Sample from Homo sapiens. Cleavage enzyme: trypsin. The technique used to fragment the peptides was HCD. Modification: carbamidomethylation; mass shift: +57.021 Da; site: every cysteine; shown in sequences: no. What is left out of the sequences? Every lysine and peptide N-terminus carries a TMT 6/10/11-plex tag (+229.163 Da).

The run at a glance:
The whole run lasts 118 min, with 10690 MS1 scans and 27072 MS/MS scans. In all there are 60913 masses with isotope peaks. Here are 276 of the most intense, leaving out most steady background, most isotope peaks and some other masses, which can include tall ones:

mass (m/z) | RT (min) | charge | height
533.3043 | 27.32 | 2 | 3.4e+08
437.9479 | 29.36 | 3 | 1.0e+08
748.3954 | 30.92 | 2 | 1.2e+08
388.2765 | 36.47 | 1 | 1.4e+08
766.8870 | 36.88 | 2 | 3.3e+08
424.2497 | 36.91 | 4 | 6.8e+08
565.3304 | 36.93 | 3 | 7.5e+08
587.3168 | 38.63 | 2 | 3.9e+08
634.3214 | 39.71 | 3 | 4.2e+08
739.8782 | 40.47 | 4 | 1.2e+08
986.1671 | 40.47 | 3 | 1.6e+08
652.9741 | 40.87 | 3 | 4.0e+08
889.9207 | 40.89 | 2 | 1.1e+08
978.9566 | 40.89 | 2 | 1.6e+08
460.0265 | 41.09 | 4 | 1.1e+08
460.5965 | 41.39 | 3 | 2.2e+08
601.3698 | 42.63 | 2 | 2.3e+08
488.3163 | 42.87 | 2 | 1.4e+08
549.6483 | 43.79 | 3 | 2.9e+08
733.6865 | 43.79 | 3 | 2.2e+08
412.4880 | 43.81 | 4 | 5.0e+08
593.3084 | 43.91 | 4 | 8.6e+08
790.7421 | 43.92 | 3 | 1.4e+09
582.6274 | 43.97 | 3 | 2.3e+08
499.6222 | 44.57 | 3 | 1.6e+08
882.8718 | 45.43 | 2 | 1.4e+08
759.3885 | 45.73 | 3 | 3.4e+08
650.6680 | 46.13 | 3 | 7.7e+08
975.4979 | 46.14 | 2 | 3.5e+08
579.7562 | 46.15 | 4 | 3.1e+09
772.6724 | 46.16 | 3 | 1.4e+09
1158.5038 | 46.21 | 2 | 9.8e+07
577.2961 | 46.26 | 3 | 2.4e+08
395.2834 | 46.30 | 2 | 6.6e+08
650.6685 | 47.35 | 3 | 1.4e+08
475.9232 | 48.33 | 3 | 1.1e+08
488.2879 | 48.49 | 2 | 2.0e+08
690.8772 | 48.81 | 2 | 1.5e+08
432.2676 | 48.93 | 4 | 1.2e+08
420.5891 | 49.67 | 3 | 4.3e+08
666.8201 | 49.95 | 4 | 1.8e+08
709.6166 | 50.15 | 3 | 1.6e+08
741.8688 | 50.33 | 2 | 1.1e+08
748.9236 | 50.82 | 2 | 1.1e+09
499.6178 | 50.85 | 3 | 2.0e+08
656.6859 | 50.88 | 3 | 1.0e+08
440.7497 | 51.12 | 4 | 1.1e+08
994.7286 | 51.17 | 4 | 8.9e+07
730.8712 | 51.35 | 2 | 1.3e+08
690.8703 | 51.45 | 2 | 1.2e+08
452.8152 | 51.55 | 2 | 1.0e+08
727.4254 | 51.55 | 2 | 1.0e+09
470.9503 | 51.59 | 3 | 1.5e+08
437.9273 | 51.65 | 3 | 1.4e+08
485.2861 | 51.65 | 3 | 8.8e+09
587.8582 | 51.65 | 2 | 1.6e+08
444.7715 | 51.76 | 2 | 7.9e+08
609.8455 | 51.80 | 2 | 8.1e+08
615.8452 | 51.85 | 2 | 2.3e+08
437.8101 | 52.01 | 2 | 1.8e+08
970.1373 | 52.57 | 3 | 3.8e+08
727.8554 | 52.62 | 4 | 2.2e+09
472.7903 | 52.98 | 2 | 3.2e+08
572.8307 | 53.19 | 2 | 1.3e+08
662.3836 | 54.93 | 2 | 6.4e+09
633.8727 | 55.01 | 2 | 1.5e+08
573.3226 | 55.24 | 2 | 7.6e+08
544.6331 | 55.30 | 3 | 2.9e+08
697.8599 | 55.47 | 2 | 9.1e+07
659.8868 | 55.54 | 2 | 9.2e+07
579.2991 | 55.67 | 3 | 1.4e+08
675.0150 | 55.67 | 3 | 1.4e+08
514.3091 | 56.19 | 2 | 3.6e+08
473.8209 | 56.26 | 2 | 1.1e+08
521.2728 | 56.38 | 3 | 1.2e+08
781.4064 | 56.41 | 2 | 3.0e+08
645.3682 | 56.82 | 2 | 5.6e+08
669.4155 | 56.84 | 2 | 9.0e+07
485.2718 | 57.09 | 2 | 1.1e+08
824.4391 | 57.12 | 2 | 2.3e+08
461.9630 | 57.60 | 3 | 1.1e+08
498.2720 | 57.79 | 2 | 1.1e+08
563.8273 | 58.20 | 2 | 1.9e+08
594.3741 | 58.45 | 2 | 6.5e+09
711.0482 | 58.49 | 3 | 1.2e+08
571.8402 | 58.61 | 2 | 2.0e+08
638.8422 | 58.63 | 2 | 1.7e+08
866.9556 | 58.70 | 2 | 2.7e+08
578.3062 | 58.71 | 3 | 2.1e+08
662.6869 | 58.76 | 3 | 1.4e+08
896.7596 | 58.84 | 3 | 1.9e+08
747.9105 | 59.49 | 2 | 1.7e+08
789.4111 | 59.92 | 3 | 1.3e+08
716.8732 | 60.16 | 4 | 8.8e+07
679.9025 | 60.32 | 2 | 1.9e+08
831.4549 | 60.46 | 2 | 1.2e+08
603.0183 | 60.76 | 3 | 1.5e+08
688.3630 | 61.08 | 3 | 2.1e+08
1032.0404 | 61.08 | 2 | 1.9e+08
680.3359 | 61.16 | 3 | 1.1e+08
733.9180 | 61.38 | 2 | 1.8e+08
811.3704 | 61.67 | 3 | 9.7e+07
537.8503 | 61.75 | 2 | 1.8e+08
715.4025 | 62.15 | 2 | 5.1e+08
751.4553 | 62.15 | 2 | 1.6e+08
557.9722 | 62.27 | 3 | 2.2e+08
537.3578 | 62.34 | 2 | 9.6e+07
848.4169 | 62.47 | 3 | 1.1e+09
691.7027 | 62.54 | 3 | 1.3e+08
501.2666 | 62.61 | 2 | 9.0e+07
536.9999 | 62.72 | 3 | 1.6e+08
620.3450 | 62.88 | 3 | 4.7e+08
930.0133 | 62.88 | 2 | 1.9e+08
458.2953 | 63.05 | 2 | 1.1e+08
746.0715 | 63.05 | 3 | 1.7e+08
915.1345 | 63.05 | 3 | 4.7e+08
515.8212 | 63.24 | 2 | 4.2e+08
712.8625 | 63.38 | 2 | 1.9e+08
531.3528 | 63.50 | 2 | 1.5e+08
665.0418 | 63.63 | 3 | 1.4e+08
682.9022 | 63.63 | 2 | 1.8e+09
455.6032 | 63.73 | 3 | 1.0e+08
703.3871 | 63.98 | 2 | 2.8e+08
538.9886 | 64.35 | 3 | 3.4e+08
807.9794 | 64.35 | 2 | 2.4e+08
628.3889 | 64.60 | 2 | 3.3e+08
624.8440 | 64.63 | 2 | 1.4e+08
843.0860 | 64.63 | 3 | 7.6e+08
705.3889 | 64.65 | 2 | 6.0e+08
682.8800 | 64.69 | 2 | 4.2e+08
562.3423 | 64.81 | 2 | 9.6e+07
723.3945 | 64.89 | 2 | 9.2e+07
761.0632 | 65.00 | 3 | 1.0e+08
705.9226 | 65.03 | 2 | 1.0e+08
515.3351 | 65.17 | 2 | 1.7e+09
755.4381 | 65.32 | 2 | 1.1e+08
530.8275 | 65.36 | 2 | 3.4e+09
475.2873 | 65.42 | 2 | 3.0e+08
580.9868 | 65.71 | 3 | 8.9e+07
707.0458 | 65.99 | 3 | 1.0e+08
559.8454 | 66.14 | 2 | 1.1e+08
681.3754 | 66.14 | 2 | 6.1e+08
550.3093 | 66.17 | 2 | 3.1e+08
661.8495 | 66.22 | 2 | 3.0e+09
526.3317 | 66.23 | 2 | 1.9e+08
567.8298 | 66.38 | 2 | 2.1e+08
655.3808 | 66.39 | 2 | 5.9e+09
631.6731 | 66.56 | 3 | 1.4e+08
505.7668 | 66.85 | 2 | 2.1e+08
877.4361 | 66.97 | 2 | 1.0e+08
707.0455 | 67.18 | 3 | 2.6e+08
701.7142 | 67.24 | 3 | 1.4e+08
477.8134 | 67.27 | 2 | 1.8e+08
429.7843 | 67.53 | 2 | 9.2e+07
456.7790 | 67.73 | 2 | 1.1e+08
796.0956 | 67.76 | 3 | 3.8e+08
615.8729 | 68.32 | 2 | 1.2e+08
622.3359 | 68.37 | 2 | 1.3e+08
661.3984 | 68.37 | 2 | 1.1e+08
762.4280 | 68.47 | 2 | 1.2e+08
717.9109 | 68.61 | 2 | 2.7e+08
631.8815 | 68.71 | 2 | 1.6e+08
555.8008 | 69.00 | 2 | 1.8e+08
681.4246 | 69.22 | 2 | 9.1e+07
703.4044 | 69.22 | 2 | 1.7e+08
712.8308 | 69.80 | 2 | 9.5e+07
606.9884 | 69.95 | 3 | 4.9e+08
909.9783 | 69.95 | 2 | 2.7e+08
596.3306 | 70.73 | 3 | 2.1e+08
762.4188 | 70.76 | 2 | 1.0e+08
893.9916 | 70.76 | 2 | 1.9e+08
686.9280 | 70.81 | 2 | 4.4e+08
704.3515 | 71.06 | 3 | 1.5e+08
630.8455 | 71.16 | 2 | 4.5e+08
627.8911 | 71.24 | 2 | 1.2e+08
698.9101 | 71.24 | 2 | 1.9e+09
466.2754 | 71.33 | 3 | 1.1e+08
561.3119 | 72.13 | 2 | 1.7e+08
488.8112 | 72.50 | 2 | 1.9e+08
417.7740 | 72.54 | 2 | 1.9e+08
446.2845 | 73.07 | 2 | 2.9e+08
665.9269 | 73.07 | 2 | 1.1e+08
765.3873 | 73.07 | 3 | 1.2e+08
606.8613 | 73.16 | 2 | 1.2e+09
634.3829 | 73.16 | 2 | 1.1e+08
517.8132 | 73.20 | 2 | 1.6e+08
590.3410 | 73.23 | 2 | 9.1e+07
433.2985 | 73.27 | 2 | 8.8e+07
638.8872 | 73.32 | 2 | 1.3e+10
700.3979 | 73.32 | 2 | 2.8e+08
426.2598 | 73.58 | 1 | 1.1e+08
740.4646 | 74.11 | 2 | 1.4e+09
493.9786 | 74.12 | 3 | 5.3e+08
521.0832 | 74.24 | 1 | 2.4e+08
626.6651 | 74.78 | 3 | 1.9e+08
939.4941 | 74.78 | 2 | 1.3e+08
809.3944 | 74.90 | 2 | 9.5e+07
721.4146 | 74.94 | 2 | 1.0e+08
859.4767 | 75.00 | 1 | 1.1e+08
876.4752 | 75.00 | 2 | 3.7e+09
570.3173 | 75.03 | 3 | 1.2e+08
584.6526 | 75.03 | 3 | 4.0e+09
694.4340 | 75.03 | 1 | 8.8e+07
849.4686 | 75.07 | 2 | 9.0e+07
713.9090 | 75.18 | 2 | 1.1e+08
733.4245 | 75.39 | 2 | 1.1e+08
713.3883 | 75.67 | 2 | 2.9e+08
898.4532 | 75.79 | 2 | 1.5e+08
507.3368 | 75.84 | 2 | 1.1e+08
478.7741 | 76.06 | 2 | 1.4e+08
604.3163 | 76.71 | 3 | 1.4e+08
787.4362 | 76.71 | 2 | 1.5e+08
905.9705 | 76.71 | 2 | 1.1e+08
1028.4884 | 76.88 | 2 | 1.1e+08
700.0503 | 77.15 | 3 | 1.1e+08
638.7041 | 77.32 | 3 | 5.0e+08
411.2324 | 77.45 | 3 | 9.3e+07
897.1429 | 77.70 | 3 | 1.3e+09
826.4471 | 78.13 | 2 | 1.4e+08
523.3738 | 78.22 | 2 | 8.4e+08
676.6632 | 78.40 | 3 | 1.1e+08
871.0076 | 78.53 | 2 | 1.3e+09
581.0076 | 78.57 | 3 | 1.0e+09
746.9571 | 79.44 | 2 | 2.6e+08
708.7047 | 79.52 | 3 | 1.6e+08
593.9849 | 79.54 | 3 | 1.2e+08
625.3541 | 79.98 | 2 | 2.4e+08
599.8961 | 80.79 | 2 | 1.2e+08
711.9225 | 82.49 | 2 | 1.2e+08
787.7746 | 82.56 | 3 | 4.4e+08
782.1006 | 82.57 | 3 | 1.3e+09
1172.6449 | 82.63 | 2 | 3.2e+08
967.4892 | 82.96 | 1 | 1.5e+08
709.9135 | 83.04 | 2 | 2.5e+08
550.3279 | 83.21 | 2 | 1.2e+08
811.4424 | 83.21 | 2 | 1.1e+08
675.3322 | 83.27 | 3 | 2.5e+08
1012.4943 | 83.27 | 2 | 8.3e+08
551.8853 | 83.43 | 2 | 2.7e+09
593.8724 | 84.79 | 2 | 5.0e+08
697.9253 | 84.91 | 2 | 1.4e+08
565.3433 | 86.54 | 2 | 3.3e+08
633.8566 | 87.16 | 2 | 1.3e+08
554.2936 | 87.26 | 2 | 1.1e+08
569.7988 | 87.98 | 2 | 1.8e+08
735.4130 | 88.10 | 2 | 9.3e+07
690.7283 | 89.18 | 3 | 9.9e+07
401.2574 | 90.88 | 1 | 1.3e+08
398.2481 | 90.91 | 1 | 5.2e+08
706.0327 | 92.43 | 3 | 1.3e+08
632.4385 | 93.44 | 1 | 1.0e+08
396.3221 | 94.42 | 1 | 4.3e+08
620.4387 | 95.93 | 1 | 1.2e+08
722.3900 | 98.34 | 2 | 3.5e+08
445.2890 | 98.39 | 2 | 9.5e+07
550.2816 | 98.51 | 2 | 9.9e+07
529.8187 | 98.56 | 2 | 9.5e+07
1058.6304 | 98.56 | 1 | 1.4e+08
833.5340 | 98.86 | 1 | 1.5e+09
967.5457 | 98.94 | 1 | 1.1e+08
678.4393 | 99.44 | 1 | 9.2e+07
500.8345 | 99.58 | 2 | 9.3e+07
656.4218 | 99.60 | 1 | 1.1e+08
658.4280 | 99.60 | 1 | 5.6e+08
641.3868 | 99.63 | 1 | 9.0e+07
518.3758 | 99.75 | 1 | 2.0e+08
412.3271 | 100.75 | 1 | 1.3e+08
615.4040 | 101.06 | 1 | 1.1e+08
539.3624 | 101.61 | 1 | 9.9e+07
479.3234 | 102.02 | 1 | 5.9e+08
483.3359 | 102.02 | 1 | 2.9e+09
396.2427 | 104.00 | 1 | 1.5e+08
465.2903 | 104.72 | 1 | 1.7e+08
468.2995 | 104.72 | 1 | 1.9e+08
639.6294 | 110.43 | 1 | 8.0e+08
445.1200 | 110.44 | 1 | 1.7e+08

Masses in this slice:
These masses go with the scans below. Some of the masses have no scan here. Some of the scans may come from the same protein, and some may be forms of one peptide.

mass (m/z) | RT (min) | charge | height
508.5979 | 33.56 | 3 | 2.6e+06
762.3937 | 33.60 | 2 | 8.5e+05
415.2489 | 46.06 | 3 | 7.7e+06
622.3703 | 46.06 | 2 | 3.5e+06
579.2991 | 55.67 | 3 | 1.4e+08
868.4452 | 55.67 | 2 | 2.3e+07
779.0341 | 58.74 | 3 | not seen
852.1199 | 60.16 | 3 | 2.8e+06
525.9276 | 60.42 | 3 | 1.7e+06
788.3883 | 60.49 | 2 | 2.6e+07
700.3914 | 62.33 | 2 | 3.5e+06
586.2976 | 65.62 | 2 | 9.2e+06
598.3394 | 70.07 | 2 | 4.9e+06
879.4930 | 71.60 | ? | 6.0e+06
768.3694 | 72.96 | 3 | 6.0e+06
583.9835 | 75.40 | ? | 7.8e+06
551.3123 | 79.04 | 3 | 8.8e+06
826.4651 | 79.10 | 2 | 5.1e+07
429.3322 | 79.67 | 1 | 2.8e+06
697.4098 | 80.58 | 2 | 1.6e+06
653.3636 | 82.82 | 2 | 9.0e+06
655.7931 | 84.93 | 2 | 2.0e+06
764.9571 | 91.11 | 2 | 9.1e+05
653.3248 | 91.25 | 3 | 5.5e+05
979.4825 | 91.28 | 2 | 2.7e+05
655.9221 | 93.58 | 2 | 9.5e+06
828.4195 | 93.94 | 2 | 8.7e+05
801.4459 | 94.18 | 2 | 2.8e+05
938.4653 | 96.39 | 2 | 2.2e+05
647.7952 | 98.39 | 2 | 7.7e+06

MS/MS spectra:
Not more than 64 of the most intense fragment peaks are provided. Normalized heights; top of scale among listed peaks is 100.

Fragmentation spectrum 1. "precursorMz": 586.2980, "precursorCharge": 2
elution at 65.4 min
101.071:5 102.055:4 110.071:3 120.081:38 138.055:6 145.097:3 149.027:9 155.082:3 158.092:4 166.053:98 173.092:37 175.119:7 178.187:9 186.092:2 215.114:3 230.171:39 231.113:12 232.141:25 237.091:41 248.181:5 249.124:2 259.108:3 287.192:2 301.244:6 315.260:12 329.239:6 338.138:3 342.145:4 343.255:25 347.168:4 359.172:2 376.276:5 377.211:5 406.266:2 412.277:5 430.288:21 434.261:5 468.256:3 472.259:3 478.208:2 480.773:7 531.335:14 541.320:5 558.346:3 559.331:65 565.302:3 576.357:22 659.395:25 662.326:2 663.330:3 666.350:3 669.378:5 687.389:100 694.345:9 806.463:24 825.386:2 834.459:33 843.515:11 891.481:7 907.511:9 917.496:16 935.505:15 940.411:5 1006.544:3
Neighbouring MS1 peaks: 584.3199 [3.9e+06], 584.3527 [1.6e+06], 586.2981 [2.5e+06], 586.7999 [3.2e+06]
What each peak is:
b4 687.389
y1 166.053
b3 559.331
y2 237.091
tag ion 230.171
imm(F) 120.081
y2-64 173.092
b5 834.459
a4 659.395
b1 343.255
a5 806.463
b2 430.288
b6-18 917.496
b6 935.505
a3 531.335
a1 315.260
internal FT-18 231.113
a6 907.511
b3-18 541.320
b2-18 412.277
b4-18 669.378
imm(Q) 101.071
imm(E) 102.055
y3 338.138
b7 1006.544
internal FT 249.124
Rank 1: ISEQFTAM(+15.99), probability 99%
Protein: Tubulin beta-2A chain (TUBB2A, Q13885) (or a close relative)

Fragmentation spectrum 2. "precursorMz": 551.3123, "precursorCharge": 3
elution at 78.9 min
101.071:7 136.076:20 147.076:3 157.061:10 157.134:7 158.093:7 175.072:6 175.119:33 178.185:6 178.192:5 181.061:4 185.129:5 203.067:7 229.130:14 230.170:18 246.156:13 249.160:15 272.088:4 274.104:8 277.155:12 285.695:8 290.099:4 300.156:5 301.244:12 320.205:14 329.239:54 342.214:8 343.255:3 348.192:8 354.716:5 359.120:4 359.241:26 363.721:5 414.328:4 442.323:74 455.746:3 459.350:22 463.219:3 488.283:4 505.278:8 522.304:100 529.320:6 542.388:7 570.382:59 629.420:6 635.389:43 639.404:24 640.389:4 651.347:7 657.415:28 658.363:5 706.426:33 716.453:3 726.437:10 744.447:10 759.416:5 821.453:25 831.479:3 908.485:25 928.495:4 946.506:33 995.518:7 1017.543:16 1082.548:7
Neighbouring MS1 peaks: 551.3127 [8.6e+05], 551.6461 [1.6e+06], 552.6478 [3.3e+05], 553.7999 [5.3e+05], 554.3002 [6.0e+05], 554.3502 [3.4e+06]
What each peak is:
y4 522.304
b2 442.323
b3 570.382
b1 329.239
y5 635.389
y1 175.119
y6 706.426
b7 946.506
b4 657.415
y3 359.241
y7 821.453
y8 908.485
b4-18 639.404
imm(Y) 136.076
tag ion 230.170
b8 1017.543
internal IY-28 249.160
y2-17 229.130
y2 246.156
internal IY 277.155
a1 301.244
b5 744.447
internal SS-18 157.061
b5-18 726.437
y3-17 342.214
y4-17 505.278
internal SDA 274.104
internal AIY 348.192
internal AI-28 157.134
a3 542.388
y1-17 158.093
y10 1082.548
internal SD 203.067
y9 995.518
imm(Q) 101.071
a4 629.420
internal SS 175.072
internal DAI 300.156
internal AI 185.129
a2 414.328
internal SSD-18 272.088
b4-17 640.389
internal SSD 290.099
b7-18 928.495
a5 716.453
internal DAIY 463.219
b6 831.479
internal SS-28 147.076
Rank 1: VLQSSSDAIYLAR, probability 99%
Protein: 3-ketoacyl-CoA thiolase, mitochondrial (ACAA2, P42765)

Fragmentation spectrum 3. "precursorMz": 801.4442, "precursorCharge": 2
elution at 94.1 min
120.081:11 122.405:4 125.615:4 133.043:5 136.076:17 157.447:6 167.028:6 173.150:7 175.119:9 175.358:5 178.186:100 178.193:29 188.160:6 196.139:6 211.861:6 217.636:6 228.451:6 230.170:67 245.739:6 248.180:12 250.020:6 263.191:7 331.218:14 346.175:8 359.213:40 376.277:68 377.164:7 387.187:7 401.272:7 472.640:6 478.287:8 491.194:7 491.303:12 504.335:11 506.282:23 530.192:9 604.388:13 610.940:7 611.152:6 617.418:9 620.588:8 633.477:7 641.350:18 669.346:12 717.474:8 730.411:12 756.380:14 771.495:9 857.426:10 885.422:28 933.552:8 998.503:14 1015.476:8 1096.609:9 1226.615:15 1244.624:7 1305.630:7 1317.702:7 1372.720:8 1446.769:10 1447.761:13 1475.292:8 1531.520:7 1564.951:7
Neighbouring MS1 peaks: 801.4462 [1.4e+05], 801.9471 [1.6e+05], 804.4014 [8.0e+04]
What each peak is:
y1 376.277
tag ion 230.170
b1 359.213
b5 885.422
b2 506.282
a3 641.350
imm(Y) 136.076
b8 1226.615
b4 756.380
a1 331.218
b6 998.503
y3 604.388
y2 491.303
b3 669.346
imm(F) 120.081
a5 857.426
y7 1096.609
y4 717.474
a2 478.287
y6 933.552
Rank 1: EFYSEILDK, probability 99%
Protein: Large ribosomal subunit protein bL28m (MRPL28, Q13084)

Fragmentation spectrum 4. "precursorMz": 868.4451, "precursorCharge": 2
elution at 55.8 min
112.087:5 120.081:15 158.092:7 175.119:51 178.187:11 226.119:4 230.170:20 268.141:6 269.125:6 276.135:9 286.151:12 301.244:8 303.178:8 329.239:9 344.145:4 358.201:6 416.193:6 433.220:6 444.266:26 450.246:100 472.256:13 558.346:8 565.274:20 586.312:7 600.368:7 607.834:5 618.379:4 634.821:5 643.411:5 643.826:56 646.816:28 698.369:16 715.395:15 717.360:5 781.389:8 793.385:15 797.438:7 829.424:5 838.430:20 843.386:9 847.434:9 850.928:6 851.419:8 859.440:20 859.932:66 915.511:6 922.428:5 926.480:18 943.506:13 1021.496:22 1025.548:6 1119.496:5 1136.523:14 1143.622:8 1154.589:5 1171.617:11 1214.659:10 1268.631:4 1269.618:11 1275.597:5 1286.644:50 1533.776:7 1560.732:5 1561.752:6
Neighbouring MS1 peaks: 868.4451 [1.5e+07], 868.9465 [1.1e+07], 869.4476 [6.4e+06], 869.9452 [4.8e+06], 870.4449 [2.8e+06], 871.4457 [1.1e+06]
What each peak is:
y3 450.246
prec-17^2+ 859.932
b9^2+ 643.826
y1 175.119
b9 1286.644
y10^2+ 646.816
b2 444.266
y8 1021.496
tag ion 230.170
y4 565.274
prec-18^2+ 859.440
b6-17 926.480
b4-17 698.369
b4 715.395
y6 793.385
imm(F) 120.081
y9 1136.523
b6 943.506
b6^2+ 472.256
y2-17 286.151
b9-17 1269.618
b8 1171.617
b1 329.239
internal FQ 276.135
a8 1143.622
y2 303.178
b11^2+ 781.389
a1 301.244
b5-17 797.438
b3 600.368
b8^2+ 586.312
y1-17 158.092
a6 915.511
b7-17 1025.548
y3-17 433.220
b8-17 1154.589
b10^2+ 717.360
y7 922.428
y10-17 1275.597
imm(R-17) 112.087
b9-18^2+ 634.821
y9-17 1119.496
b9-18 1268.631
internal DVE 344.145
Rank 1: VDRDVEVEDFQR, probability 99%
Protein: Laminin subunit alpha-4 (LAMA4, Q16363)

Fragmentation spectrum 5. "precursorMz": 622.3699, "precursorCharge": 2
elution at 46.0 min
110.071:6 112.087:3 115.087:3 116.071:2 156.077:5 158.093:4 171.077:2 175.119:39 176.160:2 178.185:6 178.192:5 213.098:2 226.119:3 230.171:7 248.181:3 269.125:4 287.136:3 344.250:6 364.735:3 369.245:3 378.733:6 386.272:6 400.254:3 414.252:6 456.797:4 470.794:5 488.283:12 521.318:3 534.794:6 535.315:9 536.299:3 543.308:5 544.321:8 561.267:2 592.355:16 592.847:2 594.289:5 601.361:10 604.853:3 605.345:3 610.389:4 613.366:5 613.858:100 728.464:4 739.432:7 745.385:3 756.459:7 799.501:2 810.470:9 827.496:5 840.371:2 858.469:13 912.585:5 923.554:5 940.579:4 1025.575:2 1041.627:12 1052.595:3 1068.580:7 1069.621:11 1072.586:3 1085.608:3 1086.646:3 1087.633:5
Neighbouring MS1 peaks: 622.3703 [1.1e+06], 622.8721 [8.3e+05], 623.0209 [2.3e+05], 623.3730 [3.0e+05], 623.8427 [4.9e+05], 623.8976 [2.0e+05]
What each peak is:
prec-17^2+ 613.858
y1 175.119
y7 858.469
a7 1041.627
y4 488.283
b7 1069.621
b5-17 810.470
b7^2+ 535.315
b4-17 739.432
tag ion 230.171
b4 756.459
b5^2+ 414.252
b4^2+ 378.733
b1 386.272
b6^2+ 470.794
b6-17 923.554
a6 912.585
prec-18^2+ 613.366
b5 827.496
b3-17 610.389
y1-17 158.093
b6 940.579
a4 728.464
y2-17 287.136
y6 745.385
b7-17 1052.595
imm(R-17) 112.087
a5 799.501
Rank 1: RLQEALER, probability 99%
Protein: Caldesmon (CALD1, Q05682)

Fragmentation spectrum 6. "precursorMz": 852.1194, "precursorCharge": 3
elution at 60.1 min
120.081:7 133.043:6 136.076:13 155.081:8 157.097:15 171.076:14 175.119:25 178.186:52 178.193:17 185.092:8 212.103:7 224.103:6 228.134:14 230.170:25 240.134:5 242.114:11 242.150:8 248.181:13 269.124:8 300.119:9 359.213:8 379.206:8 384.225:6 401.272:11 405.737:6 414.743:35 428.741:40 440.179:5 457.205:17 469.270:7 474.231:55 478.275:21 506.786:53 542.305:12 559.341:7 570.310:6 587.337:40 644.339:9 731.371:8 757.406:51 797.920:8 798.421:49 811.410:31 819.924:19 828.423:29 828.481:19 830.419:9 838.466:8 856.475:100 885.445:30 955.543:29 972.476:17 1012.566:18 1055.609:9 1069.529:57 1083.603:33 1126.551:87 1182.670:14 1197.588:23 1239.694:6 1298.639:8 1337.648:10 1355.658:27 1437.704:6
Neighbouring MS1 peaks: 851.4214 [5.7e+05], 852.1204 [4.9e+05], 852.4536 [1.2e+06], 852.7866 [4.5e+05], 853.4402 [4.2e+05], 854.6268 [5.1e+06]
What each peak is: no assignments
Rank 1: no reliable match

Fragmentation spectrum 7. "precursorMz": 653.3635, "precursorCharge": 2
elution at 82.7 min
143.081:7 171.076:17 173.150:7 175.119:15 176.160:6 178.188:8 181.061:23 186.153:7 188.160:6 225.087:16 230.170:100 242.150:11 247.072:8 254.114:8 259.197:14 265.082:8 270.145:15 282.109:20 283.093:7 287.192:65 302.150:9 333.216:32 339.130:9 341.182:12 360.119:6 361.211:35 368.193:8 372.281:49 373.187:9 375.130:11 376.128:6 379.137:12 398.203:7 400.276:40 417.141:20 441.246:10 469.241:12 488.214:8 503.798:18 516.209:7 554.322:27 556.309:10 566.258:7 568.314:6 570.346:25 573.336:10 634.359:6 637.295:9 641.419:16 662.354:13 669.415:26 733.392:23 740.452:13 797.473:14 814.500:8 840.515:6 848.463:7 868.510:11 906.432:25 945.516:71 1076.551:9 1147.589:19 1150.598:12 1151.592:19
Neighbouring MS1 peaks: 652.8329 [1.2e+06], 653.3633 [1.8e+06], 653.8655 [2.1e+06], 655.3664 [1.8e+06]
What each peak is:
tag ion 230.170
y9 945.516
b1 361.211
a1 333.216
b5 733.392
y1 175.119
b4 662.354
y5 573.336
y5-17 556.309
y8 848.463
a4 634.359
Rank 1: MPGFAPLTSR, probability 99%
Protein: Tubulin beta-2A chain (TUBB2A, Q13885) (or a close relative)

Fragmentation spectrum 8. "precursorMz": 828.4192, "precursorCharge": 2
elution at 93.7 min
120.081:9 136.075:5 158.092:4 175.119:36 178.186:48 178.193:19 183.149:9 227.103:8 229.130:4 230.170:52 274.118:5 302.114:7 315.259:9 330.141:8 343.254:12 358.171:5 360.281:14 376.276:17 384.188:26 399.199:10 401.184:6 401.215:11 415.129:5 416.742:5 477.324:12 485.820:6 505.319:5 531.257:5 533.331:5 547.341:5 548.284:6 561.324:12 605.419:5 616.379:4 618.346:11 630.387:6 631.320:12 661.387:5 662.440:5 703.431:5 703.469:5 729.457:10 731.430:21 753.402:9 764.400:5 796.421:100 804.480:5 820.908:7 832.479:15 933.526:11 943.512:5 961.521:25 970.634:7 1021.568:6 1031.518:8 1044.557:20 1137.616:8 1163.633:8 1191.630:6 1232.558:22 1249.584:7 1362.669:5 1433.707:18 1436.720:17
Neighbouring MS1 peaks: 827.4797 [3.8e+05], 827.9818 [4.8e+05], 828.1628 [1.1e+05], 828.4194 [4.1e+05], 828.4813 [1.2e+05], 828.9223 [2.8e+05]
What each peak is:
prec-64^2+ 796.421
tag ion 230.170
y1 175.119
y3-17 384.188
b6 961.521
b4 731.430
b7-64 1044.557
b5 832.479
b1 343.254
y5-64 631.320
b2 561.324
a6 933.526
b3 618.346
y3 401.215
imm(F) 120.081
a1 315.259
y9-64 1031.518
y10-64 1249.584
y4 548.284
b8-64 1191.630
a4 703.431
a2 533.331
a5 804.480
y4-17 531.257
b6-18 943.512
y1-17 158.092
Rank 1: LW(+31.99)GLTEM(+15.99)FPER, probability 90%
Protein: Mitochondrial import receptor subunit TOM22 homolog (TOMM22, Q9NS69)

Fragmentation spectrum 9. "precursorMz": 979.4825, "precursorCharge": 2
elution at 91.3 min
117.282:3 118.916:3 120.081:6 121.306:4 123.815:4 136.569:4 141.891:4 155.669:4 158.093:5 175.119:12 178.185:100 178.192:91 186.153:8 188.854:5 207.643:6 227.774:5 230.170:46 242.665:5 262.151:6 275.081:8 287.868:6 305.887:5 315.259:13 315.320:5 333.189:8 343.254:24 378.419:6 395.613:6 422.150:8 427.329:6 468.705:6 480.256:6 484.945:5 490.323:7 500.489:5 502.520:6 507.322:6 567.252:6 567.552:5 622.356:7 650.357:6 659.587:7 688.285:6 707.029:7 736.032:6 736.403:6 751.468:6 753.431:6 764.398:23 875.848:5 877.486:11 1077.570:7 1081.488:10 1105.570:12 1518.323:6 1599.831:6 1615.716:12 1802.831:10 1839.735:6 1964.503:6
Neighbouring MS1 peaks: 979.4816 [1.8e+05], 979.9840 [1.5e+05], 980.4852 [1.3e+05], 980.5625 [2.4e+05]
What each peak is:
tag ion 230.170
b1 343.254
b4 764.398
a1 315.259
y1 175.119
y13 1615.716
b7 1105.570
b5 877.486
y9 1081.488
internal FCN 422.150
y3 333.189
a7 1077.570
b2 490.323
a3 622.356
y4 480.256
y2 262.151
b3 650.357
imm(F) 120.081
a4 736.403
y1-17 158.093
Rank 1: LFCNINNVCNFASR, probability 99%
Protein: Collagen alpha-1(IV) chain (COL4A1, P02462)

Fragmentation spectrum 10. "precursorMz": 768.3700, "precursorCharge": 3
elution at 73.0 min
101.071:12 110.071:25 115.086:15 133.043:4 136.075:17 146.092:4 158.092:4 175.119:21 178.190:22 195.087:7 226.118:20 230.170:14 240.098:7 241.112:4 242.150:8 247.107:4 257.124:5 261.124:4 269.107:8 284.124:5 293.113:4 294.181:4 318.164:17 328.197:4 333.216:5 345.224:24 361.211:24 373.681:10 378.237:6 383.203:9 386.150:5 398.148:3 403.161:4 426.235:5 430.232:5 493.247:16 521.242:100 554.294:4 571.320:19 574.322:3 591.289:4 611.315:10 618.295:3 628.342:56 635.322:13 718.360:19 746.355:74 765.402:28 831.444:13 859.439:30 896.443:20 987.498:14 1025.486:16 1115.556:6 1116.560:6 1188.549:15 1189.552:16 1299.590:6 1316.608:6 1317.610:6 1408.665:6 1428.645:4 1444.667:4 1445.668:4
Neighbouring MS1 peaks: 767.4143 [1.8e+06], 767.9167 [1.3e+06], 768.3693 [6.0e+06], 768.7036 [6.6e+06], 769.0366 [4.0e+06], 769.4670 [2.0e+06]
What each peak is:
b2 521.242
b4 746.355
y6 628.342
b5 859.439
y7 765.402
imm(H) 110.071
y3 345.224
b1 361.211
y1 175.119
internal PQ 226.118
y8 896.443
a4 718.360
y5 571.320
imm(Y) 136.075
a2 493.247
y10 isotope 1189.552
y9 1025.486
y10 1188.549
tag ion 230.170
b6 987.498
a5 831.444
imm(Q) 101.071
y6-17 611.315
y7^2+ 383.203
internal MH 269.107
internal QL 242.150
internal HG 195.087
y11 isotope 1317.610
y11 1316.608
y11-17 1299.590
b7 isotope 1116.560
b7 1115.556
a1 333.216
internal QQ 257.124
internal CPQ 386.150
internal GPE 284.124
y12 isotope 1445.668
y1-17 158.092
internal MH-28 241.112
y12 1444.667
internal YE 293.113
y3-17 328.197
imm(C(cam)) 133.043
y5-17 554.294
b3 618.295
internal EMH 398.148
Rank 1: MCPQLQQYEMHGPEGLR, probability 99%
Protein: Alpha-2-macroglobulin (A2M, P01023)

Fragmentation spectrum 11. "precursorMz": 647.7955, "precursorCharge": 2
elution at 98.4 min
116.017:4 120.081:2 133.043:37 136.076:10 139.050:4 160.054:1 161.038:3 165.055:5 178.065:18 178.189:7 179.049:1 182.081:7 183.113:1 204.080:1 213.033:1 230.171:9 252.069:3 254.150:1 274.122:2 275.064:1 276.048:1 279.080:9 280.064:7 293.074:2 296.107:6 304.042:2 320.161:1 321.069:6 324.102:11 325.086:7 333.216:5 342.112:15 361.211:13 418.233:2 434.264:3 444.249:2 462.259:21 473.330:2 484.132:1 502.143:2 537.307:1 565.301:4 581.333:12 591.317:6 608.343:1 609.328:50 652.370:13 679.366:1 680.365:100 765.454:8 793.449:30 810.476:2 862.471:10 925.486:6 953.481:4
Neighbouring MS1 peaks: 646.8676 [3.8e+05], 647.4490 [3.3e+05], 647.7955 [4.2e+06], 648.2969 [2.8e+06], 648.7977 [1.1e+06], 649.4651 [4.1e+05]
What each peak is:
b4 680.365
b3 609.328
imm(C(cam)) 133.043
b5 793.449
b2 462.259
y2 342.112
b1 361.211
a4 652.370
a3 581.333
y2-18 324.102
imm(Y) 136.076
tag ion 230.171
a5 765.454
y1 182.081
b3-18 591.317
a6 925.486
internal CC 321.069
a1 333.216
b6 953.481
a2 434.264
imm(F) 120.081
b2-18 444.249
internal CC-28 293.074
y3 502.143
internal LC 274.122
y3-18 484.132
internal TFA 320.161
Rank 1: MTFALCCY, probability 99%
Protein: Mitochondrial pyruvate carrier 1 (MPC1, Q9Y5U8)

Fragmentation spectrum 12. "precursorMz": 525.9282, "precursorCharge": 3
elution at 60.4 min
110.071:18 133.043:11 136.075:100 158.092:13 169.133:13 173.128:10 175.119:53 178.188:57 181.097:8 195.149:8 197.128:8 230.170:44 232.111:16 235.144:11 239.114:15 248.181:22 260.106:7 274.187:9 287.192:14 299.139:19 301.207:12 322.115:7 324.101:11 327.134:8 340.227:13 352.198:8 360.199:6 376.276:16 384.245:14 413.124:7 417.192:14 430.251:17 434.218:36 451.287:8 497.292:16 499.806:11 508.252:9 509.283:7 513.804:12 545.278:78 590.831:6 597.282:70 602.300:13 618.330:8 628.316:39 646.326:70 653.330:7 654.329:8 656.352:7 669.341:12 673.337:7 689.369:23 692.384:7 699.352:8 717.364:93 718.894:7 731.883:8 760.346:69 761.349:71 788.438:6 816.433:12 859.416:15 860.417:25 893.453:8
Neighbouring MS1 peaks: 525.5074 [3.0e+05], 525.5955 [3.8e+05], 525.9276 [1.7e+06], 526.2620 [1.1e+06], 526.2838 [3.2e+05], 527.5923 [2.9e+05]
What each peak is:
imm(Y) 136.075
b5 717.364
b3 545.278
b4 646.326
y4 597.282
y5 760.346
y1 175.119
tag ion 230.170
b4-18 628.316
y3 434.218
a5 689.369
internal YY-28 299.139
b2 430.251
internal CV-28 232.111
y6 859.416
y3-17 417.192
y1-17 158.092
b6 816.433
b1 301.207
internal YC 324.101
imm(C(cam)) 133.043
y2 274.187
a4 618.330
internal YY 327.134
b5-18 699.352
internal CV 260.106
a6 788.438
Rank 1: AEDTAVYYCVR, probability 99%
Protein: Probable non-functional immunoglobulin heavy variable 3-35 (IGHV3-35, A0A0C4DH35)

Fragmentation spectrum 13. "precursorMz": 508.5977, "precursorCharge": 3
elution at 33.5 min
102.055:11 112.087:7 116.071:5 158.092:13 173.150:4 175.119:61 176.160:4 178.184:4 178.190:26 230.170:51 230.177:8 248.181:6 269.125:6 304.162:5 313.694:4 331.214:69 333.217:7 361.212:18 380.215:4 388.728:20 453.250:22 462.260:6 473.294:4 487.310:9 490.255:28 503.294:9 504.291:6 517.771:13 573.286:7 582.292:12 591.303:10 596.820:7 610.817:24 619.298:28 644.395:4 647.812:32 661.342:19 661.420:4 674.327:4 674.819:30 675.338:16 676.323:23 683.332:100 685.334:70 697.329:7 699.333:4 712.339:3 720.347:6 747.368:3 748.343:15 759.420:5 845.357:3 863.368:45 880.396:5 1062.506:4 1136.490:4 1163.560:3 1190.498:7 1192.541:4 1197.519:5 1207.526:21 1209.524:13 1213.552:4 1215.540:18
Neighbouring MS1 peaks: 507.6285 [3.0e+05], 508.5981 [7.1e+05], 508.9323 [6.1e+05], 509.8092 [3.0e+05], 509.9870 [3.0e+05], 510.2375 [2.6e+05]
What each peak is:
y3^2+ 331.214
y1 175.119
tag ion 230.170
b5 863.368
b2 490.255
b3 619.298
b6^2+ 610.817
y5^2+ 453.250
y4^2+ 388.728
b1 361.212
b7^2+ 675.338
b4 748.343
y6^2+ 517.771
y1-17 158.092
y7^2+ 582.292
imm(E) 102.055
a3 591.303
internal KE 487.310
imm(R-17) 112.087
y7-18^2+ 573.286
a1 333.217
a4 720.347
a2 462.260
y4-17 759.420
y2 304.162
y4-17^2+ 380.215
internal DK 473.294
y3 661.420
y3-17 644.395
b5-18 845.357
Rank 1: MEEEDKER, probability 99%
Protein: Caldesmon (CALD1, Q05682)

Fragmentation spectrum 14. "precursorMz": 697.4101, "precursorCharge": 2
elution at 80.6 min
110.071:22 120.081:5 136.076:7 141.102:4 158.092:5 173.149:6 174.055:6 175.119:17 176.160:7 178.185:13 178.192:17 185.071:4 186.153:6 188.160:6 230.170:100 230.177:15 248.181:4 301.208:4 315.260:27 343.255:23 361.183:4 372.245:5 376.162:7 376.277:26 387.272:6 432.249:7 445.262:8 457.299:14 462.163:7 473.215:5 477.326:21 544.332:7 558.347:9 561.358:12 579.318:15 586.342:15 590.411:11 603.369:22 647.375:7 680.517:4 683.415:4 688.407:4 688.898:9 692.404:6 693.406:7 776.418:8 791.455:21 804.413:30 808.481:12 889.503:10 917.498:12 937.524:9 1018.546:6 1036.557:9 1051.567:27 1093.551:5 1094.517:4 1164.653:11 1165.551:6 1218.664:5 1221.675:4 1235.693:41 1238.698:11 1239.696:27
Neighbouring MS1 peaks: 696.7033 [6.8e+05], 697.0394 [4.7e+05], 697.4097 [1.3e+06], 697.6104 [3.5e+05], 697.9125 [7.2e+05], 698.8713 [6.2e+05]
What each peak is:
tag ion 230.170
b4 804.413
y6 1051.567
a1 315.260
y1 376.277
b1 343.255
y4-17 791.455
y2 477.326
b3 586.342
b2 457.299
y4 808.481
b5 917.498
y3 590.411
a5 889.503
y5 937.524
a3 558.347
prec-17^2+ 688.898
a4 776.418
internal NEW(+31.99) 462.163
b6 1018.546
prec-18^2+ 688.407
Rank 1: INEW(+31.99)LTK, probability 90%
Protein: Caldesmon (CALD1, Q05682)

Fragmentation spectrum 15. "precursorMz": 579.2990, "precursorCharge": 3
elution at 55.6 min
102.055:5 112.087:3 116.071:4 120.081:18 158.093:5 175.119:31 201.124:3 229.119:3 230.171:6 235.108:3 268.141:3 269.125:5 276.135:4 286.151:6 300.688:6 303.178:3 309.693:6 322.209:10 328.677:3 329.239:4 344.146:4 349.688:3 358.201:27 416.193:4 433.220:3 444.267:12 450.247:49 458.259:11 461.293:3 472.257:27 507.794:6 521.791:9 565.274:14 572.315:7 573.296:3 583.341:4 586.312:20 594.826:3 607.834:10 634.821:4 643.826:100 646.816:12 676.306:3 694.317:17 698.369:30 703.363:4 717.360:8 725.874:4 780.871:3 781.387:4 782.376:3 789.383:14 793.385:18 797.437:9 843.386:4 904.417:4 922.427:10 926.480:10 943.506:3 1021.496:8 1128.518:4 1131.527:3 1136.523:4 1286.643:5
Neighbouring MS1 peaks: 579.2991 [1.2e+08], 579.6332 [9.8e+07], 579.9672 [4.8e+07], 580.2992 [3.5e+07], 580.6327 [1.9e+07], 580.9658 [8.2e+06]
The same neutral mass as scan 4, at another charge and at about the same time. Recurring here: that scan's y2, y3, y4, y6, y7, y8, y9 and y10^2+.
What each peak is:
b9^2+ 643.826
y3 450.247
y1 175.119
b4-17 698.369
b6^2+ 472.257
b4^2+ 358.201
b8^2+ 586.312
y6 793.385
imm(F) 120.081
y5 694.317
y4 565.274
y10^2+ 646.816
b2 444.267
b6-17 926.480
y7 922.427
b5-17 797.437
b7^2+ 521.791
y8 1021.496
b10^2+ 717.360
y2-17 286.151
b3^2+ 300.688
tag ion 230.171
imm(E) 102.055
y1-17 158.093
b9 1286.643
b9-18^2+ 634.821
b1 329.239
b3-17 583.341
y7-18 904.417
y9 1136.523
internal FQ 276.135
b11^2+ 781.387
internal DVE 344.146
prec-18^3+ 573.296
y2 303.178
y3-17 433.220
internal VE 229.119
y5-18 676.306
imm(R-17) 112.087
b4-17^2+ 349.688
internal VE-28 201.124
b6 943.506
Rank 1: VDRDVEVEDFQR, probability 99%
Protein: Laminin subunit alpha-4 (LAMA4, Q16363)

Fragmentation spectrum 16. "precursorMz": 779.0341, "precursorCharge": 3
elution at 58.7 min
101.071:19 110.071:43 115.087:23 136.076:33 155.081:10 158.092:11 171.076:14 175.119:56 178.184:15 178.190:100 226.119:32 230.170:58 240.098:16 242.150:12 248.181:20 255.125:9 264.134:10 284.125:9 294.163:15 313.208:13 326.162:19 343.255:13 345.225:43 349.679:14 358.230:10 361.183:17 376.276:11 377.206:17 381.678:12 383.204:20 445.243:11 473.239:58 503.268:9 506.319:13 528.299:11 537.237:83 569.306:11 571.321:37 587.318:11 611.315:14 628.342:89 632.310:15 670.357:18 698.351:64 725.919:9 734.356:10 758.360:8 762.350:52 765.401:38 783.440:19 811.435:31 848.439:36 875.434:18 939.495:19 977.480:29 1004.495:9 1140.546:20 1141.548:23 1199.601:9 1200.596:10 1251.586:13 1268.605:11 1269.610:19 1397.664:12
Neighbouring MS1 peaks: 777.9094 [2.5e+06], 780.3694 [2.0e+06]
Relative to scan 10, the neutral mass is about 31.99 Da heavier. The peaks in common include scan 10's y1, y3, y5, y6, y7 and y7^2+.
What each peak is:
y6 628.342
b2 537.237
b4-64 698.351
tag ion 230.170
b2-64 473.239
y1 175.119
b4 762.350
imm(H) 110.071
y3 345.225
y7 765.401
y5 571.321
y8-64 848.439
imm(Y) 136.076
b5-64 811.435
y9-64 977.480
y10-64 isotope 1141.548
y10-64 1140.546
y7^2+ 383.204
b6-64 939.495
imm(Q) 101.071
b5 875.434
b1 377.206
y6-17 611.315
y1-17 158.092
y11-64 1268.605
a4 734.356
internal GPE 284.125
Rank 1: M(+15.99)CPQLQQYEM(+15.99)HGPEGLR, probability 99%
Protein: Alpha-2-macroglobulin (A2M, P01023)

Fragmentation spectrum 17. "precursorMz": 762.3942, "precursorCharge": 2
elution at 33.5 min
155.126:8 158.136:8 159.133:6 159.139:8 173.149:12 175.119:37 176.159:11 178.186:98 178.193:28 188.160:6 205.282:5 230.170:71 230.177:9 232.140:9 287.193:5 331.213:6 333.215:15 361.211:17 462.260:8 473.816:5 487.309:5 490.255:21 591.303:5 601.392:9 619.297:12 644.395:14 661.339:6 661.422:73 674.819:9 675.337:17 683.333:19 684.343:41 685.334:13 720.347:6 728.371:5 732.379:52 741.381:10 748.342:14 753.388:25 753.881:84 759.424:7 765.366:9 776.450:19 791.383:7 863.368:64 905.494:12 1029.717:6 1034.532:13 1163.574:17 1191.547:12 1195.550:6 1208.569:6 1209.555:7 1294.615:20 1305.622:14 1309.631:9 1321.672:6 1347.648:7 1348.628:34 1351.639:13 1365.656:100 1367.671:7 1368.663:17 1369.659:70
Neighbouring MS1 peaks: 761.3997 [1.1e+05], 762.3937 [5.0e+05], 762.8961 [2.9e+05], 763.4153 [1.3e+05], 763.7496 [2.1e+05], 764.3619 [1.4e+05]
The same neutral mass as scan 13, in a different charge state and at about the same time. Recurring here: scan 13's b1, b2, b3, b4, b5, b7^2+, y1 and y3.
What each peak is:
prec-17^2+ 753.881
y3 661.422
tag ion 230.170
b5 863.368
y1 175.119
prec-18^2+ 753.388
b2 490.255
y4 776.450
b1 361.211
y7 1163.574
b7^2+ 675.337
a1 333.215
y3-17 644.395
b4 748.342
y6 1034.532
y5 905.494
b3 619.297
a2 462.260
y4-17 759.424
a4 720.347
a3 591.303
Rank 1: MEEEDKER, probability 99%
Protein: Caldesmon (CALD1, Q05682)

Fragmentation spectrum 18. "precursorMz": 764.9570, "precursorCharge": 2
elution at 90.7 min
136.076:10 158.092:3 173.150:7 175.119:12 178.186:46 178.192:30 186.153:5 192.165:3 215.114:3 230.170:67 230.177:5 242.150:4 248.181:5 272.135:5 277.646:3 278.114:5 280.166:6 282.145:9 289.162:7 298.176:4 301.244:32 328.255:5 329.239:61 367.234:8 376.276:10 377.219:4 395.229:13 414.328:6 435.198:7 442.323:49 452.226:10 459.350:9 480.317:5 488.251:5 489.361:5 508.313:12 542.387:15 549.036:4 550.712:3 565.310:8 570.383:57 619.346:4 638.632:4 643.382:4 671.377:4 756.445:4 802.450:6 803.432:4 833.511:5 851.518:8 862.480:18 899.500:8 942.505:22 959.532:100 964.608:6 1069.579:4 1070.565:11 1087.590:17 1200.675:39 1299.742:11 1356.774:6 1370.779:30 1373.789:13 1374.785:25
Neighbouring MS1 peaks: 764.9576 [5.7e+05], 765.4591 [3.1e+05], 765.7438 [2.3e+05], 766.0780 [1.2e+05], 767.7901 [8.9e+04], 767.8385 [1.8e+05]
What each peak is:
y9 959.532
tag ion 230.170
b1 329.239
b3 570.383
b2 442.323
y11 1200.675
a1 301.244
y9-17 942.505
y8 862.480
y10 1087.590
a3 542.387
internal PPSI 395.229
internal PPSIL 508.313
y1 175.119
y10-17 1070.565
imm(Y) 136.076
y4 452.226
internal PPS 282.145
y5 565.310
b6 851.518
y4-17 435.198
y3 289.162
a2 414.328
internal PSI-18 280.166
b7 964.608
y3-17 272.135
b6-18 833.511
internal YGG 278.114
internal LQ 242.150
internal PSI 298.176
y10-18 1069.579
prec-17^2+ 756.445
internal PPSILY 671.377
y1-17 158.092
y2-17 215.114
Rank 1: VLQPPSILYGGR, probability 99%
Protein: Protein argonaute-2 (AGO2, Q9UKV8)

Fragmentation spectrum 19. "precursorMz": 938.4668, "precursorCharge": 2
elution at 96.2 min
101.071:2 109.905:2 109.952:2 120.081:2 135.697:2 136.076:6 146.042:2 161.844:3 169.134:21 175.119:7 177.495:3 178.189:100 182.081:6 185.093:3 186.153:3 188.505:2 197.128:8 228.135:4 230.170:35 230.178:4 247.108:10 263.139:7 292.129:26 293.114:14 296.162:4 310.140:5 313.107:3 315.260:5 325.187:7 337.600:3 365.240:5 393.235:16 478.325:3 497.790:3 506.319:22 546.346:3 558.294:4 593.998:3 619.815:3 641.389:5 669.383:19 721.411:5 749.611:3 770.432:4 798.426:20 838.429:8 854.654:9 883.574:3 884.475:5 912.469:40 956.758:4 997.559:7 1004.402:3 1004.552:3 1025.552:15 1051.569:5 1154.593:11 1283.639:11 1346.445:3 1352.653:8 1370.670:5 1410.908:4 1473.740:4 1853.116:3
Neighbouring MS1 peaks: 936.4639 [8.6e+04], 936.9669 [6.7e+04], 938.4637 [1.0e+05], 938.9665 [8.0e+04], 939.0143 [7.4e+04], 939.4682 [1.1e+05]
What each peak is:
b5 912.469
tag ion 230.170
y2-18 292.129
b2 506.319
b4 798.426
b3 669.383
b1 393.235
b6 1025.552
y2-17 293.114
b7 1154.593
b8 1283.639
b9-18 1352.653
internal PVQ 325.187
a6 997.559
y1 182.081
imm(Y) 136.076
a5 884.475
a1 365.240
b9 1370.670
y2 310.140
a3 641.389
a4 770.432
a2 478.325
imm(Q) 101.071
Rank 1: YLYENLEESPVQY, probability 99%
Protein: Saccharopine dehydrogenase-like oxidoreductase (SCCPDH, Q8NBX0)

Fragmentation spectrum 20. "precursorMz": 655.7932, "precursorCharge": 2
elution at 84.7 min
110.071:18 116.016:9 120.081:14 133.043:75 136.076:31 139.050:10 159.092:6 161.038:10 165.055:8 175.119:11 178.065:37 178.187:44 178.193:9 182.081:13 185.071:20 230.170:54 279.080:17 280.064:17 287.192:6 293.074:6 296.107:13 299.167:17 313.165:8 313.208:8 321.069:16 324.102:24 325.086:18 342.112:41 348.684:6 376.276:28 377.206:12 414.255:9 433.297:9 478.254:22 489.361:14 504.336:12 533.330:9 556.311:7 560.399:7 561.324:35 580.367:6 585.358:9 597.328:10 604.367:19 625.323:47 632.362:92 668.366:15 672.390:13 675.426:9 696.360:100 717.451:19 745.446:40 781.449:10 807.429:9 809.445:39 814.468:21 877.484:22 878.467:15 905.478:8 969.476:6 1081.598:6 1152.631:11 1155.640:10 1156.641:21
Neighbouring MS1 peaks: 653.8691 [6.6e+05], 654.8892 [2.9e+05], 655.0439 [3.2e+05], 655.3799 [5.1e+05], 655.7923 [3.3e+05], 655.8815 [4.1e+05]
Compared with scan 11, this peptide measures about 16.00 Da heavier. The peaks in common include that scan's y1 and y2. Shifted by that mass: scan 11's b1 to 377.206, b2 to 478.254, b3 to 625.323, b4 to 696.360, b5 to 809.445.
What each peak is:
b4 696.360
b4-64 632.362
imm(C(cam)) 133.043
tag ion 230.170
b3 625.323
y2 342.112
b5-64 745.446
b5 809.445
b3-64 561.324
imm(Y) 136.076
y2-18 324.102
b2 478.254
a4 668.366
imm(F) 120.081
y1 182.081
b1 377.206
a3 597.328
a5 781.449
b2-64 414.255
b6-64 905.478
b6 969.476
Rank 1: M(+15.99)TFALCCY, probability 99%
Protein: Mitochondrial pyruvate carrier 1 (MPC1, Q9Y5U8)

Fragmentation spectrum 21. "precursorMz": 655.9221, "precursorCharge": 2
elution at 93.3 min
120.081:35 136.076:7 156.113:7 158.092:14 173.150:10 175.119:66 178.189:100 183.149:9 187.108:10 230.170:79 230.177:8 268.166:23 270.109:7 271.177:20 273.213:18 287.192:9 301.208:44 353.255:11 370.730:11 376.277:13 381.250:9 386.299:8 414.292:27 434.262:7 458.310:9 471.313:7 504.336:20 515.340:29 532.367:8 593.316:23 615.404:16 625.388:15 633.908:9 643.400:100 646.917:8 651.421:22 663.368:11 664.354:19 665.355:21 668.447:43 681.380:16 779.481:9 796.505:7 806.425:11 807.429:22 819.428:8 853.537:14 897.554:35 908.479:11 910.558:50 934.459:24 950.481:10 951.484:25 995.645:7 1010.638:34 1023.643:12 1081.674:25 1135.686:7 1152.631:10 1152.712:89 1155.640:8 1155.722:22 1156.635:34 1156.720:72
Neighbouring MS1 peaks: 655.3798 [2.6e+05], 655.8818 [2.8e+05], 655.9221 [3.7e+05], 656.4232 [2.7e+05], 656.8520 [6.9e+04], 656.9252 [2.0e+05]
What each peak is:
b4 643.400
tag ion 230.170
y1 175.119
b7 910.558
b1 301.208
y6 668.447
y8 897.554
y9 1010.638
b3 515.340
b2 414.292
internal PLG 268.166
y6-17 651.421
y2-17 271.177
a1 273.213
a4 615.404
b4-18 625.388
y1-17 158.092
b6 853.537
b8 1023.643
y7-17 779.481
internal PLGL 381.250
y4 458.310
prec-18^2+ 646.917
a2 386.299
y7 796.505
a8 995.645
Rank 1: ALTQPLGLLR, probability 99%
Protein: Myeloid-associated differentiation marker (MYADM, Q96S97)

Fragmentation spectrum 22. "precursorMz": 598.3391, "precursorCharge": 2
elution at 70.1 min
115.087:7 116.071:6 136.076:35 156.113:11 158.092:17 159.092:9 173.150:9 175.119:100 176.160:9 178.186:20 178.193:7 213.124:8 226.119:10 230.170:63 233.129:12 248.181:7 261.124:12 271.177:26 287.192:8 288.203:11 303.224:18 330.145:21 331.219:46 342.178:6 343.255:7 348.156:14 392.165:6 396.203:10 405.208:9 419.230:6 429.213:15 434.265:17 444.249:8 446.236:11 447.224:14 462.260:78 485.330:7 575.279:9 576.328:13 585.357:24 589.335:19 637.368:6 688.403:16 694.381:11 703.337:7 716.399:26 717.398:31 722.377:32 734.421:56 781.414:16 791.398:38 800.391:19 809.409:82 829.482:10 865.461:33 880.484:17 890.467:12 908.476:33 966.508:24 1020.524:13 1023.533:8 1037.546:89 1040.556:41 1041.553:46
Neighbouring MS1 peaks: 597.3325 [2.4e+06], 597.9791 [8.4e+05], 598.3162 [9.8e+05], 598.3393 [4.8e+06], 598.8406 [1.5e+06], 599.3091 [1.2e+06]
What each peak is:
y1 175.119
b5 809.409
b2 462.260
tag ion 230.170
y6 734.421
b1 331.219
b5-18 791.398
imm(Y) 136.076
b6 908.476
y7 865.461
b4 722.377
y6-17 717.398
y2-17 271.177
internal PYS-18 330.145
prec-18^2+ 589.335
a1 303.224
a6 880.484
a2 434.265
y1-17 158.092
a5 781.414
internal PYS 348.156
internal PYSV 447.224
internal PY-28 233.129
internal PY 261.124
b6-18 890.467
y2 288.203
a4 694.381
b2-18 444.249
internal MPY 392.165
y5 637.368
Rank 1: TMPYSVIR, probability 99%
Protein: Alpha-2-macroglobulin (A2M, P01023) (or a close relative)

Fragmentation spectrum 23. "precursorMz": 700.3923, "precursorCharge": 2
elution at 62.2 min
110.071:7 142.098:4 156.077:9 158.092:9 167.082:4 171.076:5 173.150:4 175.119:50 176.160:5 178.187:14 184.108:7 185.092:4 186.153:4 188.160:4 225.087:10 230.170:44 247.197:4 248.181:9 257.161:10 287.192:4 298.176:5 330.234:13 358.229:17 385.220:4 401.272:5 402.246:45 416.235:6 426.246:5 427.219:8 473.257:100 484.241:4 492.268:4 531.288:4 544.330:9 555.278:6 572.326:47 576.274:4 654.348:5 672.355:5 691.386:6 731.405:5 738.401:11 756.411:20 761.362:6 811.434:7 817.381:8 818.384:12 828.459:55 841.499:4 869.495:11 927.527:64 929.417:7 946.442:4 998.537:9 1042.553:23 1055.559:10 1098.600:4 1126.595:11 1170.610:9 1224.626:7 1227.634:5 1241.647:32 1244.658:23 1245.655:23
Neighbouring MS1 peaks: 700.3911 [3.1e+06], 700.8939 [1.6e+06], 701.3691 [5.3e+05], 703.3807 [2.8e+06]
What each peak is:
b2 473.257
y9 927.527
y8 828.459
y1 175.119
b3 572.326
y4 402.246
tag ion 230.170
y10 1042.553
b5 756.411
b1 358.229
a1 330.234
b6 869.495
b9 1126.595
b5-18 738.401
y2-17 257.161
b8 1055.559
b7 998.537
y1-17 158.092
a3 544.330
internal PSLE 427.219
y8-17 811.434
internal PSLEGA 555.278
prec-18^2+ 691.386
y7 731.405
internal PSL 298.176
internal PS-18 167.082
a6 841.499
internal PS 185.092
a9 1098.600
y5 531.288
internal PSLEG 484.241
y4-17 385.220
Rank 1: QDVPSLEGAVR, probability 99%
Protein: GDP-fucose protein O-fucosyltransferase 2 (POFUT2, Q9Y2G5)

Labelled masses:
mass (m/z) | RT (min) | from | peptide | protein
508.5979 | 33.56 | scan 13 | MEEEDKER | CALD1
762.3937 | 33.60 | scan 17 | MEEEDKER | CALD1
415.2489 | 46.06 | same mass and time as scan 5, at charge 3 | RLQEALER | CALD1
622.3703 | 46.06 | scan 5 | RLQEALER | CALD1
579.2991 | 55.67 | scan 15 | VDRDVEVEDFQR | LAMA4
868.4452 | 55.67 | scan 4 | VDRDVEVEDFQR | LAMA4
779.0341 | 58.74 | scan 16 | M(+15.99)CPQLQQYEM(+15.99)HGPEGLR | A2M
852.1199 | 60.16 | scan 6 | unknown | -
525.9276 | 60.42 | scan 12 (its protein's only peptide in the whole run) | AEDTAVYYCVR | IGHV3-35 (rests on one peptide)
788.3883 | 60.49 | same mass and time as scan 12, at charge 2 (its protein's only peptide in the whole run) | AEDTAVYYCVR | IGHV3-35 (rests on one peptide)
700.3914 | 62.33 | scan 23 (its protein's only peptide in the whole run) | QDVPSLEGAVR | POFUT2 (rests on one peptide)
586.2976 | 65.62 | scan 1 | ISEQFTAM(+15.99) | TUBB2A (or a close relative)
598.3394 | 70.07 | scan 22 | TMPYSVIR | A2M (or a close relative)
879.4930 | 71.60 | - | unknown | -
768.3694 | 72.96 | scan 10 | MCPQLQQYEMHGPEGLR | A2M
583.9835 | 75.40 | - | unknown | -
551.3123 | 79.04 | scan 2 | VLQSSSDAIYLAR | ACAA2
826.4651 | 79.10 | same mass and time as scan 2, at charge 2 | VLQSSSDAIYLAR | ACAA2
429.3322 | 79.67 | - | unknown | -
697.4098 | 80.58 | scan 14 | INEW(+31.99)LTK | CALD1
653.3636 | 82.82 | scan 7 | MPGFAPLTSR | TUBB2A (or a close relative)
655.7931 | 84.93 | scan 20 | M(+15.99)TFALCCY | MPC1
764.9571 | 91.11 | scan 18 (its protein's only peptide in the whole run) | VLQPPSILYGGR | AGO2 (rests on one peptide)
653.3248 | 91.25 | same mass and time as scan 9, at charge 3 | LFCNINNVCNFASR | COL4A1
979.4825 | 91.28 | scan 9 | LFCNINNVCNFASR | COL4A1
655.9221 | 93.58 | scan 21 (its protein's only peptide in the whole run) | ALTQPLGLLR | MYADM (rests on one peptide)
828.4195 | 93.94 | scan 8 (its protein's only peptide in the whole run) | LW(+31.99)GLTEM(+15.99)FPER | TOMM22 (rests on one peptide)
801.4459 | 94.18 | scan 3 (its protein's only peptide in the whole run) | EFYSEILDK | MRPL28 (rests on one peptide)
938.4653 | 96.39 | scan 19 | YLYENLEESPVQY | SCCPDH
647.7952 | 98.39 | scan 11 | MTFALCCY | MPC1

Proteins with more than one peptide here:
- Scans 1 and 7: 2 peptides of Tubulin beta-2A chain (TUBB2A, Q13885). These scans cover residues 267-276 and 381-388 of its 445 residues. Each could also come from a close relative.
- Scans 5, 13, 14 and 17: 3 peptides of Caldesmon (CALD1, Q05682). These scans cover residues 110-117, 257-264 and 746-752 of its 793 residues.
- Scans 10, 16 and 22: 2 peptides of Alpha-2-macroglobulin (A2M, P01023). These scans cover residues 688-704 and 797-804 of its 1474 residues. 1 of the peptides could also come from a close relative.